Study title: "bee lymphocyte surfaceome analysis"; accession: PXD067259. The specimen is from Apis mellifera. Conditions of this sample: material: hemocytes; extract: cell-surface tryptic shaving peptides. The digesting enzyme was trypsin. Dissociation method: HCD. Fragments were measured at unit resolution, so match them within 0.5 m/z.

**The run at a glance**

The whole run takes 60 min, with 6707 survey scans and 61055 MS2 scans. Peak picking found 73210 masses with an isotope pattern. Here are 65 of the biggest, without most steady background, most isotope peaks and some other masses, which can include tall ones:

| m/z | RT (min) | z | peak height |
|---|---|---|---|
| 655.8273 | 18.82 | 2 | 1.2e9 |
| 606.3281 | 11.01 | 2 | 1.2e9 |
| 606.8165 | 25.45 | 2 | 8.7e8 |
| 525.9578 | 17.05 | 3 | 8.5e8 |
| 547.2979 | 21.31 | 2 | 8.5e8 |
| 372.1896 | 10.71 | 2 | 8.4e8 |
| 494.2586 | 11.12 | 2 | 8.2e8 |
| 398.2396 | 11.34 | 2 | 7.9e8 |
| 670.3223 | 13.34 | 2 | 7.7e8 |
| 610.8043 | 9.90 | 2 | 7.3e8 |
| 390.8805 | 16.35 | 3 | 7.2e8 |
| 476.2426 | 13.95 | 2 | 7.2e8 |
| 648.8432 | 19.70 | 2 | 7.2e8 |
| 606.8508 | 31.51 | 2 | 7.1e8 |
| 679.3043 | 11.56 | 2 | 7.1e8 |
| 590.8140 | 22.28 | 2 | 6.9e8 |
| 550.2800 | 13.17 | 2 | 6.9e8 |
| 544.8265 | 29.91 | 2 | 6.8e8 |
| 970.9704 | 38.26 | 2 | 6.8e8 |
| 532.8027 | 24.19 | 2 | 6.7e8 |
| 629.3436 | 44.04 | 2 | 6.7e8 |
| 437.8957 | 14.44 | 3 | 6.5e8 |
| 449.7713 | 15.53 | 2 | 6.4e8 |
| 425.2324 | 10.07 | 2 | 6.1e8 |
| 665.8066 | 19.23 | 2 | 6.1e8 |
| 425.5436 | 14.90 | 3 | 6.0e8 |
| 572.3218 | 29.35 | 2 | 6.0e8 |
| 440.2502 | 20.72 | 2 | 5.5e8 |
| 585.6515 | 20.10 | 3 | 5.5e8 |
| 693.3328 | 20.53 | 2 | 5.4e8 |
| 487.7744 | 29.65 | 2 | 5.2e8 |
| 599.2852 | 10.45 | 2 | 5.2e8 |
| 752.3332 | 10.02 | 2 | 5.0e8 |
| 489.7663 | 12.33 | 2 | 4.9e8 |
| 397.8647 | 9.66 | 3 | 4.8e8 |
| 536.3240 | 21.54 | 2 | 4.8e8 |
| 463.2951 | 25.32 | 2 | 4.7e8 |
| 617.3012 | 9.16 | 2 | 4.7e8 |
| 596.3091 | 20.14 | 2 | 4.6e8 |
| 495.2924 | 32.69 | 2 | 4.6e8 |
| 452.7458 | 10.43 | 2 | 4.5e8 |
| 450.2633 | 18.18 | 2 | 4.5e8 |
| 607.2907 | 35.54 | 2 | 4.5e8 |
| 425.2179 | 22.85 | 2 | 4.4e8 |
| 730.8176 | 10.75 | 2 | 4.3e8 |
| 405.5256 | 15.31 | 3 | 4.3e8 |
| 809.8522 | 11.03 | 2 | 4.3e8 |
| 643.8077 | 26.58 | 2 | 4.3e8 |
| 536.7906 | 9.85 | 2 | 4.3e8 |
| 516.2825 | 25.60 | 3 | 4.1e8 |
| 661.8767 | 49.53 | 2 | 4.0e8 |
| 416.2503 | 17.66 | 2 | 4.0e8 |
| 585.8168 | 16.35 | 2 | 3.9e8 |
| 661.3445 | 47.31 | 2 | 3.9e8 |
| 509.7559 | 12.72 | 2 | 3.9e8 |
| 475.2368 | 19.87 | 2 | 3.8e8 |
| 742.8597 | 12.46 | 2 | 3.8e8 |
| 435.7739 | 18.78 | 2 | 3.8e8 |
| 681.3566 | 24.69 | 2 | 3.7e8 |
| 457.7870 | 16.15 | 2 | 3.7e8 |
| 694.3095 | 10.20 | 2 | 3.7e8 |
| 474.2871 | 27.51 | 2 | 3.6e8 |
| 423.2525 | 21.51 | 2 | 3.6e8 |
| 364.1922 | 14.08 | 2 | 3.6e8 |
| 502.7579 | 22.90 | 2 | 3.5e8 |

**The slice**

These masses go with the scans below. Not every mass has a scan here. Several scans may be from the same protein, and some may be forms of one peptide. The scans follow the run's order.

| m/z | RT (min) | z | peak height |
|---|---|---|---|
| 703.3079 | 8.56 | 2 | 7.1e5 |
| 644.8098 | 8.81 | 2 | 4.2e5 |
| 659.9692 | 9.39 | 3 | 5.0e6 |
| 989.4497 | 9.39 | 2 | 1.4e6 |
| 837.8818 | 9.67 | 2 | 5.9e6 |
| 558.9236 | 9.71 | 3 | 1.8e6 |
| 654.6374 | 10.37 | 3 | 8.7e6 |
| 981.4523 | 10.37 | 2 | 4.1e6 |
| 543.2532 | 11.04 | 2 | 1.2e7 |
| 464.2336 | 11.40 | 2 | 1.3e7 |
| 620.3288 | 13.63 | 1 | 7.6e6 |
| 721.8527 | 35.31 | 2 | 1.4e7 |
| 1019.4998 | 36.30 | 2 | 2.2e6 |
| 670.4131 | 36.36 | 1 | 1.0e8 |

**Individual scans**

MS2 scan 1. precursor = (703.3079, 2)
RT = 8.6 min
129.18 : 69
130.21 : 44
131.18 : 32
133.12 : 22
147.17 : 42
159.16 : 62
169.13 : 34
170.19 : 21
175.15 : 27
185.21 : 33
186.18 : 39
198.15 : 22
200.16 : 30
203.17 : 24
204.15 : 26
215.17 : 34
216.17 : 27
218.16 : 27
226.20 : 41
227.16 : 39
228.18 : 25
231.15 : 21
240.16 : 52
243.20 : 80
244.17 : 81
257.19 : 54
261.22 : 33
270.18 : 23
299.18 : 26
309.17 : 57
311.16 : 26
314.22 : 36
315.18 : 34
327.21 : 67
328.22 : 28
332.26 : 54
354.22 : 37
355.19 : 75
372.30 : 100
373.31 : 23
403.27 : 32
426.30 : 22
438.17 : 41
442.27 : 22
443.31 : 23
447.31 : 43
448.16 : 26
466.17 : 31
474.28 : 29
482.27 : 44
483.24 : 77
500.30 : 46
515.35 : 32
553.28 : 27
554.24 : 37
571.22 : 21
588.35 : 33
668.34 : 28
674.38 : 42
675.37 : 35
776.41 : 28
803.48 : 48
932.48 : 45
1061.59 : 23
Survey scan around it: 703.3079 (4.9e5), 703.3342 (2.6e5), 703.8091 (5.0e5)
Putative IDs:
1) EGGTEEENLDNAK | 99%
From: Plastin-2 isoform X1 (408694, A0A7M7IE36)
Assigned peaks: 129.18 -> y1-H2O; 147.17 -> y1; 159.16 -> a2; 169.13 -> b2-H2O; 200.16 -> y2-H2O; 218.16 -> y2; 244.17 -> b3; 314.22 -> y3-H2O; 327.21 -> b4-H2O; 332.26 -> y3; 447.31 -> y4; 474.28 -> b5; 674.38 -> y6; 803.48 -> y7; 932.48 -> y8; 1061.59 -> y9

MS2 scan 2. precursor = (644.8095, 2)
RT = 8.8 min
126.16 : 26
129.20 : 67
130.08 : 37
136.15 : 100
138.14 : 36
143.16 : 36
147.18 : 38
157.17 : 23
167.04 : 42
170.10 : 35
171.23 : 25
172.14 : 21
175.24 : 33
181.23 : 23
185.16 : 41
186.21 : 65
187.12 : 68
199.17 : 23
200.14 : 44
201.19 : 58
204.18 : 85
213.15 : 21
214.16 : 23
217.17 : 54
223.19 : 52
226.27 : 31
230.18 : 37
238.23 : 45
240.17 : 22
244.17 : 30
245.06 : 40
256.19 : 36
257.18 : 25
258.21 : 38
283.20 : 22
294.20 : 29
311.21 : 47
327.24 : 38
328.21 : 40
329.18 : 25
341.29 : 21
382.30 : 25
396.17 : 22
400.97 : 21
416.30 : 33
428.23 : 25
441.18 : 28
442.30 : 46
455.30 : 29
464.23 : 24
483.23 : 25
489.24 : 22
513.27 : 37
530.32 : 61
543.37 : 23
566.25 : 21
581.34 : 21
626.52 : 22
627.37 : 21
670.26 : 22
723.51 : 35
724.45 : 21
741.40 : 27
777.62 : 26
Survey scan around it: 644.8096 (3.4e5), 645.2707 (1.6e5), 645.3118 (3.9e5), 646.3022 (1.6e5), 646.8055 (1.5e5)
Putative IDs:
1) QAQATTSAPSAANA | 80%
From: 60S ribosomal protein L3 (LOC552445, A0A7M7TG21), if the peptide is right
Assigned peaks: 186.21 -> y2-H2O; 200.14 -> b2; 204.18 -> y2; 311.21 -> b3-NH3; 328.21 -> b3; 382.30 -> b4-NH3; 483.23 -> b5-NH3; 530.32 -> y6; 670.26 -> b7-H2O or y8-H2O; 741.40 -> b8-H2O

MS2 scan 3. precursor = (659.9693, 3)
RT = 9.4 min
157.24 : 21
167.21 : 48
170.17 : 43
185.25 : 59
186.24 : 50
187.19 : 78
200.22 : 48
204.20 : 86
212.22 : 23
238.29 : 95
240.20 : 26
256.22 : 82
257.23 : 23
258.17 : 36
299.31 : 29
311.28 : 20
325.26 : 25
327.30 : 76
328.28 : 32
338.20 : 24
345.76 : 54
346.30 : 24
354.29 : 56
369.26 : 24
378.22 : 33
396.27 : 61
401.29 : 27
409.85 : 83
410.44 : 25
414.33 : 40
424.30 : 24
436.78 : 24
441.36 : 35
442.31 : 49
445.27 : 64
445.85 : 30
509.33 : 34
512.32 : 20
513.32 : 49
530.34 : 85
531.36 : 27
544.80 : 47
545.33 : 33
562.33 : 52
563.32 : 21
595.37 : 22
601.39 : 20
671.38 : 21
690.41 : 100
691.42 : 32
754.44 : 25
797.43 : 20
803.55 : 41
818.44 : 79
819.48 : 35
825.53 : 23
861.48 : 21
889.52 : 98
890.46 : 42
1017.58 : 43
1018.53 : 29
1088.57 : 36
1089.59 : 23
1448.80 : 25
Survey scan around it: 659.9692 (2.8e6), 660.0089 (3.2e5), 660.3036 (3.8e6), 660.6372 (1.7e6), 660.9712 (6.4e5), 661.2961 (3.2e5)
Putative IDs:
1) M[+15.9949]REEQQAQATTSAPSAANA | 99%
From: 60S ribosomal protein L3 (LOC552445, A0A7M7TG21)
Assigned peaks: 204.20 -> y2; 345.76 -> b5²⁺; 346.30 -> y4; 409.85 -> b6²⁺; 445.27 -> b7²⁺; 509.33 -> b8²⁺; 512.32 -> y6-H2O; 530.34 -> y6; 531.36 -> y6 13C; 544.80 -> b9²⁺; 562.33 -> b4; 563.32 -> b4 13C; 595.37 -> b10²⁺; 601.39 -> y7; 671.38 -> y8-NH3; 690.41 -> b5; 691.42 -> b5 13C; 818.44 -> b6; 819.48 -> b6 13C; 861.48 -> a7; 889.52 -> b7; 1017.58 -> b8; 1018.53 -> b8 13C; 1088.57 -> b9; 1448.80 -> b13

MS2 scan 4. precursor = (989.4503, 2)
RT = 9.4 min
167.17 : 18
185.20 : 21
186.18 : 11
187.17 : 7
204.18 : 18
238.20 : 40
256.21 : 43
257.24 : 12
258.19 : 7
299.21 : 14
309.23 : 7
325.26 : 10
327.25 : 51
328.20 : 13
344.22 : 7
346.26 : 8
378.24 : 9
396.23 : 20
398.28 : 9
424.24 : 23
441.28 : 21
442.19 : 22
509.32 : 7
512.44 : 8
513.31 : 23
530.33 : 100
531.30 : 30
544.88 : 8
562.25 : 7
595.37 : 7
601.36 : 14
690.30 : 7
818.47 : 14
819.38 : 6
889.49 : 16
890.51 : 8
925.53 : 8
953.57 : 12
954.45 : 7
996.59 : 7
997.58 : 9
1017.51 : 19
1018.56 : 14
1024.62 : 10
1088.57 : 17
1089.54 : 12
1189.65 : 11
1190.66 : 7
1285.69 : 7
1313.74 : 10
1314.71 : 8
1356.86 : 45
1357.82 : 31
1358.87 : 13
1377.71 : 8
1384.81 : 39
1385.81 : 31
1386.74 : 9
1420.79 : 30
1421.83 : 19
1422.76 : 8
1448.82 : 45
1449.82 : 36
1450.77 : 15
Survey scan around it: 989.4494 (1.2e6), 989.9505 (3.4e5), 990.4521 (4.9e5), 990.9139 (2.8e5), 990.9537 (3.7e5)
Same neutral mass as scan 3, at another charge and at about the same time. The peaks in common include that scan's b9, b9²⁺, b10²⁺, b13, y2, y4, y6 and y7.
Putative IDs:
1) M[+15.9949]REEQQAQATTSAPSAANA | 99%
From: 60S ribosomal protein L3 (LOC552445, A0A7M7TG21)
Assigned peaks: 204.18 -> y2; 346.26 -> y4; 513.31 -> y6-NH3; 530.33 -> y6; 531.30 -> y6 13C; 544.88 -> b9²⁺; 562.25 -> b4; 595.37 -> b10²⁺; 601.36 -> y7; 690.30 -> b5; 818.47 -> b6; 819.38 -> b6 13C; 889.49 -> b7; 1017.51 -> b8; 1018.56 -> b8 13C; 1088.57 -> b9; 1189.65 -> b10; 1190.66 -> b10 13C; 1377.71 -> b12; 1448.82 -> b13; 1449.82 -> b13 13C

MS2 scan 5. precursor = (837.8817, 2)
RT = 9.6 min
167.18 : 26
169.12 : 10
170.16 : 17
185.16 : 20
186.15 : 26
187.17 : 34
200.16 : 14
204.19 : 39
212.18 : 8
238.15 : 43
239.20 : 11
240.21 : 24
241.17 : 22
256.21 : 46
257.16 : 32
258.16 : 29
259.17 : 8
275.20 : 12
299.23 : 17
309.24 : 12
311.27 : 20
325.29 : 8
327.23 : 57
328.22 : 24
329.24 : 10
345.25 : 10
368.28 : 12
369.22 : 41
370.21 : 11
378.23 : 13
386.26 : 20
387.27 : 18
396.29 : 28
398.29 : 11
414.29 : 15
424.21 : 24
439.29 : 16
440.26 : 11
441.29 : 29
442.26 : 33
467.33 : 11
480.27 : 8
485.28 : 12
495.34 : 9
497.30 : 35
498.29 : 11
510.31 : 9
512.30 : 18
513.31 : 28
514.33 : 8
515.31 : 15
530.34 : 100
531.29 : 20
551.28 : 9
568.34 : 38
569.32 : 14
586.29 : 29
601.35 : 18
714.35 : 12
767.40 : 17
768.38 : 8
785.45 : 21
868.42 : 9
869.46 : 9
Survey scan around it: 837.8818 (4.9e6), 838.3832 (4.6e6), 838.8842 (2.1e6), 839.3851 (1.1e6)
Compared with scan 4, the neutral mass is about 303.14 Da lighter. Recurring here: scan 4's y2, y6 and y7. Shifted by that mass: scan 4's b6 to 515.31 (b4 here), b7 to 586.29 (b5 here), b8 to 714.35 (b6 here), b9 to 785.45 (b7 here).
Putative IDs:
1) EEQQAQATTSAPSAANA | 99%
From: 60S ribosomal protein L3 (LOC552445, A0A7M7TG21)
Assigned peaks: 186.15 -> y2-H2O; 204.19 -> y2; 275.20 -> y3; 369.22 -> b3-H2O; 497.30 -> b4-H2O; 512.30 -> y6-H2O; 513.31 -> y6-NH3; 514.33 -> y6-NH3 13C; 515.31 -> b4; 530.34 -> y6; 531.29 -> y6 13C; 568.34 -> b5-H2O; 586.29 -> b5; 601.35 -> y7; 714.35 -> b6; 767.40 -> b7-H2O; 785.45 -> b7; 868.42 -> b8-H2O

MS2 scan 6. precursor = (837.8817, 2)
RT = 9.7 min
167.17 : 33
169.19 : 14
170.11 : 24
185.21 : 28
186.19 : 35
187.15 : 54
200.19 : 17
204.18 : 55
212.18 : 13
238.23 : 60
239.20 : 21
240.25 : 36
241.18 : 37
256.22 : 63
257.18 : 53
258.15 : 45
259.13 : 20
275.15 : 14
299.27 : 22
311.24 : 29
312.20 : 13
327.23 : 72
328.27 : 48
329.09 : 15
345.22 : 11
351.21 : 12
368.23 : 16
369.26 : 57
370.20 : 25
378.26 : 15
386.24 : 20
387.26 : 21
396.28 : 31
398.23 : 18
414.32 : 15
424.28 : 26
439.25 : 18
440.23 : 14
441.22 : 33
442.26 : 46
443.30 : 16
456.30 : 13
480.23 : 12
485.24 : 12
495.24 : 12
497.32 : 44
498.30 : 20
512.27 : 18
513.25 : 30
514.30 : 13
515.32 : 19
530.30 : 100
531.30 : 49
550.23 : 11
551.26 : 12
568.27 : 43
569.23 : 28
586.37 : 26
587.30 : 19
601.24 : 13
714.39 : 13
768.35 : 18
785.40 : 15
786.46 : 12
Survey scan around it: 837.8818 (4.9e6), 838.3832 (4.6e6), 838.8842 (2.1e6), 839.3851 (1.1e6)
The same precursor as scan 5 and at about the same time. Shared peaks include scan 5's b4, b5, b6, b7, y2, y3, y6 and y7.
Putative IDs:
1) EEQQAQATTSAPSAANA | 99%
From: 60S ribosomal protein L3 (LOC552445, A0A7M7TG21)
Assigned peaks: 204.18 -> y2; 241.18 -> b2-H2O; 275.15 -> y3; 387.26 -> b3; 512.27 -> y6-H2O; 515.32 -> b4; 530.30 -> y6; 568.27 -> b5-H2O; 586.37 -> b5; 601.24 -> y7; 714.39 -> b6; 768.35 -> b7-NH3; 785.40 -> b7

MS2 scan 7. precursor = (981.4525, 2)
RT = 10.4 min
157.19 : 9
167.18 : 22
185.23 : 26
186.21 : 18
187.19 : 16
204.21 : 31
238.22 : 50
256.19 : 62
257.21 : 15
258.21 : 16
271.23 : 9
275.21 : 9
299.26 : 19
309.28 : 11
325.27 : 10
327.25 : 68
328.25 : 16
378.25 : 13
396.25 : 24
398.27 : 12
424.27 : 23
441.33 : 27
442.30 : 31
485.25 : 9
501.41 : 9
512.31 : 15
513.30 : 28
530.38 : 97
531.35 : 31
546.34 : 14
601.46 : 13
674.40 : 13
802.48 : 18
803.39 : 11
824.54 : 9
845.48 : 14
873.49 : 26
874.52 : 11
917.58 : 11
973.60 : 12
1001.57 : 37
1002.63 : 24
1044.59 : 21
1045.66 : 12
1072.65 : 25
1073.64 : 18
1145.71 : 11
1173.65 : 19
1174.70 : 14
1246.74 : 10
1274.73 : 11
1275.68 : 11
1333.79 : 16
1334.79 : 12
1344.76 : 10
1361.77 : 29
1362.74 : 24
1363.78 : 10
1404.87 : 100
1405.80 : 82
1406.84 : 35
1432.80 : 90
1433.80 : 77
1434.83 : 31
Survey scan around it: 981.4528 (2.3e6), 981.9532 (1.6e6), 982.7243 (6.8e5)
Compared with scan 4, the neutral mass is about 16.00 Da lighter. Shared peaks include that scan's y2, y6 and y7. Shifted by that mass: that scan's b4 to 546.34, b5 to 674.40, b6 to 802.48, b7 to 873.49, b8 to 1001.57.
Putative IDs:
1) MREEQQAQATTSAPSAANA | 99%
From: 60S ribosomal protein L3 (LOC552445, A0A7M7TG21)
Assigned peaks: 204.21 -> y2; 258.21 -> y3-NH3; 271.23 -> b2-NH3; 275.21 -> y3; 512.31 -> y6-H2O; 513.30 -> y6-NH3; 530.38 -> y6; 531.35 -> y6 13C; 546.34 -> b4; 601.46 -> y7; 674.40 -> b5; 802.48 -> b6; 803.39 -> b6 13C; 845.48 -> a7; 873.49 -> b7; 874.52 -> b7 13C; 973.60 -> a8; 1001.57 -> b8; 1002.63 -> b8 13C; 1044.59 -> a9; 1072.65 -> b9 or y12-NH3; 1173.65 -> b10; 1174.70 -> b10 13C; 1246.74 -> a11; 1274.73 -> b11; 1275.68 -> b11 13C; 1344.76 -> b12-NH3; 1361.77 -> b12; 1362.74 -> b12 13C; 1432.80 -> b13; 1433.80 -> b13 13C

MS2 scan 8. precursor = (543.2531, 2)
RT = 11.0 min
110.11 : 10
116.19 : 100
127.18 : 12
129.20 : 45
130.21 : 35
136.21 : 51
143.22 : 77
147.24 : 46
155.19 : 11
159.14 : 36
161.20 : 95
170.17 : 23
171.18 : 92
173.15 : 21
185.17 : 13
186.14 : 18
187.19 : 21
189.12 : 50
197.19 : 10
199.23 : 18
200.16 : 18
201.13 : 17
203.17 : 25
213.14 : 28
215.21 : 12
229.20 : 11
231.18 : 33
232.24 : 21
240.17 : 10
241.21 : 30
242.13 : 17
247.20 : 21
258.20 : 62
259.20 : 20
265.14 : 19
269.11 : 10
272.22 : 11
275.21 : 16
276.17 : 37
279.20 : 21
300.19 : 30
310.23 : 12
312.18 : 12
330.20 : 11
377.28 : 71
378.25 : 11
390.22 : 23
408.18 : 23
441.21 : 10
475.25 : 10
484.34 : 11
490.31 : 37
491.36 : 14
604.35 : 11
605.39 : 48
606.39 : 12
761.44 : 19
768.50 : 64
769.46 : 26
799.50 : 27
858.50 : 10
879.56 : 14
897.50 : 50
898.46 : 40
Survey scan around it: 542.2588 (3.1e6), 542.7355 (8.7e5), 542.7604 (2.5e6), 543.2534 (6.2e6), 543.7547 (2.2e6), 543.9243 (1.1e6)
Putative IDs:
1) STEYDLTEK | 99%
From: 60S ribosomal protein L3 (LOC552445, A0A7M7TG21)
Assigned peaks: 129.20 -> y1-H2O; 136.21 -> Imm-Y; 147.24 -> y1; 161.20 -> a2; 171.18 -> b2-H2O; 189.12 -> b2; 276.17 -> y2; 300.19 -> b3-H2O; 377.28 -> y3; 378.25 -> y3 13C; 490.31 -> y4; 491.36 -> y4 13C; 605.39 -> y5; 606.39 -> y5 13C; 768.50 -> y6; 769.46 -> y6 13C; 897.50 -> y7

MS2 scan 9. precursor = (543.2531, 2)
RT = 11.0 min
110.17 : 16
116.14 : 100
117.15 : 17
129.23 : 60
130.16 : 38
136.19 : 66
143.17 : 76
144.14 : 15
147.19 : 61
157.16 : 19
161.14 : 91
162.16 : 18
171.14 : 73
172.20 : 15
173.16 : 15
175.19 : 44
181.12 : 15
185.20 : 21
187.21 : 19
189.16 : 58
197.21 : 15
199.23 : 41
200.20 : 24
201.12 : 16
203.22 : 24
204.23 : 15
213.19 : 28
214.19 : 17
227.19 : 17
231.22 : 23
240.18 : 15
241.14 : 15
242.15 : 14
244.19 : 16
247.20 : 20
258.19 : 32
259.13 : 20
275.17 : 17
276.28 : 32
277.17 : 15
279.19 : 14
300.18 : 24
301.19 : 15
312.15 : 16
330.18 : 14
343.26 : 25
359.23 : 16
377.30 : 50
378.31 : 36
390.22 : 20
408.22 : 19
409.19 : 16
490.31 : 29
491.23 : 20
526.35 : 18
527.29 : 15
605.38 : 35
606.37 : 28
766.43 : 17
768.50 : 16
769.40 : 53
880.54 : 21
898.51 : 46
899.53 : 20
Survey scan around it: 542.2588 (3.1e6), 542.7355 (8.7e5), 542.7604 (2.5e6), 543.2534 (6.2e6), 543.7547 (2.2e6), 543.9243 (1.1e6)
The same precursor as scan 8 and at about the same time. Recurring here: that scan's b2, y1, y2, y3, y4, y5 and y6.
Putative IDs:
1) STEYDLTEK | 99%
From: 60S ribosomal protein L3 (LOC552445, A0A7M7TG21)
Assigned peaks: 129.23 -> y1-H2O; 136.19 -> Imm-Y; 147.19 -> y1; 161.14 -> a2; 171.14 -> b2-H2O; 189.16 -> b2; 276.28 -> y2; 300.18 -> b3-H2O; 359.23 -> y3-H2O; 377.30 -> y3; 490.31 -> y4; 605.38 -> y5; 768.50 -> y6

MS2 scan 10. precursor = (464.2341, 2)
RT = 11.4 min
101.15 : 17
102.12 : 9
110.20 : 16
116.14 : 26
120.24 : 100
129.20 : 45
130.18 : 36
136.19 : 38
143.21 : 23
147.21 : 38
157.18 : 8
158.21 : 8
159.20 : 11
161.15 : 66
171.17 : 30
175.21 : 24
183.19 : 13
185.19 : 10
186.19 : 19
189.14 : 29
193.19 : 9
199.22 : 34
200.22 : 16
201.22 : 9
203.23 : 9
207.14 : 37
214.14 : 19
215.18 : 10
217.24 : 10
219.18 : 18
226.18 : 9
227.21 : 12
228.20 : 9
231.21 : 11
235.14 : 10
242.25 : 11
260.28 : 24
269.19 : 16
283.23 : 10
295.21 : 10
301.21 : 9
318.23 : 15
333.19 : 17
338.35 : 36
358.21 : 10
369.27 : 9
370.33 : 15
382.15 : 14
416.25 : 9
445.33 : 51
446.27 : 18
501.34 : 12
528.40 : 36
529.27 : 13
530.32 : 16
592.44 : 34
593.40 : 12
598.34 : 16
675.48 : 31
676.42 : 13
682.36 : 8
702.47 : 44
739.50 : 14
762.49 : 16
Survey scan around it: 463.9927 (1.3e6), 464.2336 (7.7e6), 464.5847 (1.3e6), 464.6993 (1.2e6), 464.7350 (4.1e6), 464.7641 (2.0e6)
Putative IDs:
1) TSFM[+15.9949]GQLK | 99%
From: 60S ribosomal protein L3 (LOC552445, A0A7M7TG21)
Assigned peaks: 120.24 -> Imm-F; 129.20 -> y1-H2O; 147.21 -> y1; 161.15 -> a2; 171.17 -> b2-H2O; 189.14 -> b2; 242.25 -> y2-H2O; 260.28 -> y2; 318.23 -> b3-H2O; 370.33 -> y3-H2O or y6²⁺; 445.33 -> y4; 446.27 -> y4 13C; 592.44 -> y5; 593.40 -> y5 13C; 739.50 -> y6

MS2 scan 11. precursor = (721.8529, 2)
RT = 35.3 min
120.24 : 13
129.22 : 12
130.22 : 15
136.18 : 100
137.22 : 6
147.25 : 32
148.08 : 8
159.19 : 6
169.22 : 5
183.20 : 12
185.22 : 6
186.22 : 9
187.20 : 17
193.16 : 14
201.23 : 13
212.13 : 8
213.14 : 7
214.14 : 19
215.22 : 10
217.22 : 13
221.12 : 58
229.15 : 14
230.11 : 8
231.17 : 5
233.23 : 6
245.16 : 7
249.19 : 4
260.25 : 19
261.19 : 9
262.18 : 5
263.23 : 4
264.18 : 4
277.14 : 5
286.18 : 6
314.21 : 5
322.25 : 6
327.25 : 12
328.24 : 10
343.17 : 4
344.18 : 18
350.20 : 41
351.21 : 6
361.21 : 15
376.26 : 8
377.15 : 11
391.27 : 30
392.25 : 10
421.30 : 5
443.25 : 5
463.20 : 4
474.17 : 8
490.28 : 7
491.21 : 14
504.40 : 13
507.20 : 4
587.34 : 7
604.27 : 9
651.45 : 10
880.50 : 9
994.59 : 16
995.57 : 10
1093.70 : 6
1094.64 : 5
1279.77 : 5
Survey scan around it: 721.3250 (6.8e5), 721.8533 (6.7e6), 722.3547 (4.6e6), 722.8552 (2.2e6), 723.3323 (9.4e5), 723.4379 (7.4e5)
Putative IDs:
1) YGEVNNDFIMIK | 99%
From: 60S ribosomal protein L3 (LOC552445, A0A7M7TG21)
Assigned peaks: 120.24 -> Imm-F; 129.22 -> y1-H2O; 130.22 -> y1-NH3; 147.25 -> y1; 193.16 -> a2; 221.12 -> b2; 260.25 -> y2; 322.25 -> a3; 350.20 -> b3; 351.21 -> b3 13C; 391.27 -> y3; 392.25 -> y3 13C; 421.30 -> a4; 504.40 -> y4; 651.45 -> y5; 880.50 -> y7; 994.59 -> y8; 995.57 -> y8 13C; 1093.70 -> y9; 1094.64 -> y9 13C; 1279.77 -> y11

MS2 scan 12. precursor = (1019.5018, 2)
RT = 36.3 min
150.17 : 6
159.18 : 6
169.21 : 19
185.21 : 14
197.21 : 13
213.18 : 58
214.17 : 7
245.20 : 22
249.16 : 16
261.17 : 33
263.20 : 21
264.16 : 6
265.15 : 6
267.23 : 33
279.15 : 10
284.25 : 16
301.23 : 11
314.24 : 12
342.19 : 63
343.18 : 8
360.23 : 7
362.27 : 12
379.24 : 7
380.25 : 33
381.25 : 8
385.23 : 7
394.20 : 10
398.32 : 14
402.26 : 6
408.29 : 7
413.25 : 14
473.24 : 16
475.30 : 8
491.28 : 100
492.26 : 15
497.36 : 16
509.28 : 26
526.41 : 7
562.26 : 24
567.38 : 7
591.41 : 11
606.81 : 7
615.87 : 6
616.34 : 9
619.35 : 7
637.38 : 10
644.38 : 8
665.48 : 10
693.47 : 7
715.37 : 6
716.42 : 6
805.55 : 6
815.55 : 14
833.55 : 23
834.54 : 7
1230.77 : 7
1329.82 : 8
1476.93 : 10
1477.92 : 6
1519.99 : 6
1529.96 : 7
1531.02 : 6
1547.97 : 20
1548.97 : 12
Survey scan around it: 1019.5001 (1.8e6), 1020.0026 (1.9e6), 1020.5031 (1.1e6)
Putative IDs:
1) EHLEKPVPVSNVFAPDEM | 99%
From: 60S ribosomal protein L3 (LOC552445, A0A7M7TG21)
Assigned peaks: 150.17 -> y1; 249.16 -> b2-H2O; 261.17 -> y2-H2O; 267.23 -> b2; 279.15 -> y2; 362.27 -> b3-H2O; 380.25 -> b3; 381.25 -> b3 13C; 394.20 -> y3; 473.24 -> y4-H2O; 491.28 -> y4; 492.26 -> y4 13C; 509.28 -> b4; 562.26 -> y5; 615.87 -> b11²⁺; 619.35 -> b5-H2O; 637.38 -> b5; 665.48 -> b12²⁺; 716.42 -> b6-H2O; 805.55 -> a7; 815.55 -> b7-H2O; 833.55 -> b7; 834.54 -> b7 13C; 1230.77 -> b11; 1329.82 -> b12; 1476.93 -> b13; 1477.92 -> b13 13C; 1519.99 -> a14; 1547.97 -> b14; 1548.97 -> b14 13C

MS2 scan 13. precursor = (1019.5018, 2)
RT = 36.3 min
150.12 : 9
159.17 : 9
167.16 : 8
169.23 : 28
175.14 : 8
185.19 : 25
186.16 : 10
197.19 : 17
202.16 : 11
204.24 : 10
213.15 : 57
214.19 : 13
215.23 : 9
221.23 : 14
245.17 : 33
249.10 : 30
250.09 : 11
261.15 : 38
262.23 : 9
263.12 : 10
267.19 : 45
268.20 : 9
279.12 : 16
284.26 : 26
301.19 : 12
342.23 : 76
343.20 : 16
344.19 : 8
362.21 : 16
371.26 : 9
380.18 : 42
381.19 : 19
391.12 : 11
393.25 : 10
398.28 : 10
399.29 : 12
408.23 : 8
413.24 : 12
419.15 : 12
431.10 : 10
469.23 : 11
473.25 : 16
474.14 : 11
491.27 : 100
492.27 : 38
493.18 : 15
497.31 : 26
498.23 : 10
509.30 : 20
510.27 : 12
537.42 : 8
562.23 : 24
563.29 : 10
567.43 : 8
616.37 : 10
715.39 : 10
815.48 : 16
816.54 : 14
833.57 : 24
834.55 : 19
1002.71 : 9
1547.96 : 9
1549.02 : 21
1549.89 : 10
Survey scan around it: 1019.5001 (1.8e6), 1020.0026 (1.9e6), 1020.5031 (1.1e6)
The same precursor as scan 12 and at about the same time. Shared peaks include that scan's b3, b4, b7, b14, y1, y2, y4 and y5.
Putative IDs:
1) EHLEKPVPVSNVFAPDEM | 90%
From: 60S ribosomal protein L3 (LOC552445, A0A7M7TG21)
Assigned peaks: 150.12 -> y1; 249.10 -> b2-H2O; 261.15 -> y2-H2O; 267.19 -> b2; 279.12 -> y2; 362.21 -> b3-H2O; 380.18 -> b3; 473.25 -> y4-H2O; 491.27 -> y4; 492.27 -> y4 13C; 509.30 -> b4; 562.23 -> y5; 563.29 -> y5 13C; 815.48 -> b7-H2O; 833.57 -> b7; 1547.96 -> b14

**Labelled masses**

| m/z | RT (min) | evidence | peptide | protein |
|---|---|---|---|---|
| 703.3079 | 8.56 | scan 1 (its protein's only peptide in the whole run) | EGGTEEENLDNAK | Plastin-2 isoform X1 (A0A7M7IE36) (rests on one peptide) |
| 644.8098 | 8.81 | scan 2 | QAQATTSAPSAANA (uncertain) | 60S ribosomal protein L3 (A0A7M7TG21), if the peptide is right |
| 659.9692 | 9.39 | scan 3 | M[+15.9949]REEQQAQATTSAPSAANA | 60S ribosomal protein L3 (A0A7M7TG21) |
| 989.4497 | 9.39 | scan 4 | M[+15.9949]REEQQAQATTSAPSAANA | 60S ribosomal protein L3 (A0A7M7TG21) |
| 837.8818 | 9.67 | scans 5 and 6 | EEQQAQATTSAPSAANA | 60S ribosomal protein L3 (A0A7M7TG21) |
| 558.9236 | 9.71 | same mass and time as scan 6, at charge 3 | EEQQAQATTSAPSAANA | 60S ribosomal protein L3 (A0A7M7TG21) |
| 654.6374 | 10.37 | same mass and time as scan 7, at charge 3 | MREEQQAQATTSAPSAANA | 60S ribosomal protein L3 (A0A7M7TG21) |
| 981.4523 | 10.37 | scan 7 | MREEQQAQATTSAPSAANA | 60S ribosomal protein L3 (A0A7M7TG21) |
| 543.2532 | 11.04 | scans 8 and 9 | STEYDLTEK | 60S ribosomal protein L3 (A0A7M7TG21) |
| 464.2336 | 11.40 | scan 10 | TSFM[+15.9949]GQLK | 60S ribosomal protein L3 (A0A7M7TG21) |
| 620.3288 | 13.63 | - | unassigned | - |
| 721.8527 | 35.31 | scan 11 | YGEVNNDFIMIK | 60S ribosomal protein L3 (A0A7M7TG21) |
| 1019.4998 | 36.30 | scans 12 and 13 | EHLEKPVPVSNVFAPDEM | 60S ribosomal protein L3 (A0A7M7TG21) |
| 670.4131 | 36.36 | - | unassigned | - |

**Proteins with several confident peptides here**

- Scans 3, 4, 5, 6, 7, 8, 9, 10, 11, 12 and 13: 6 peptides of 60S ribosomal protein L3 (LOC552445, A0A7M7TG21). These scans cover residues 199-216, 304-312, 323-334, 386-393 and 397-415 of its 415 residues. Scan 2 may belong here too.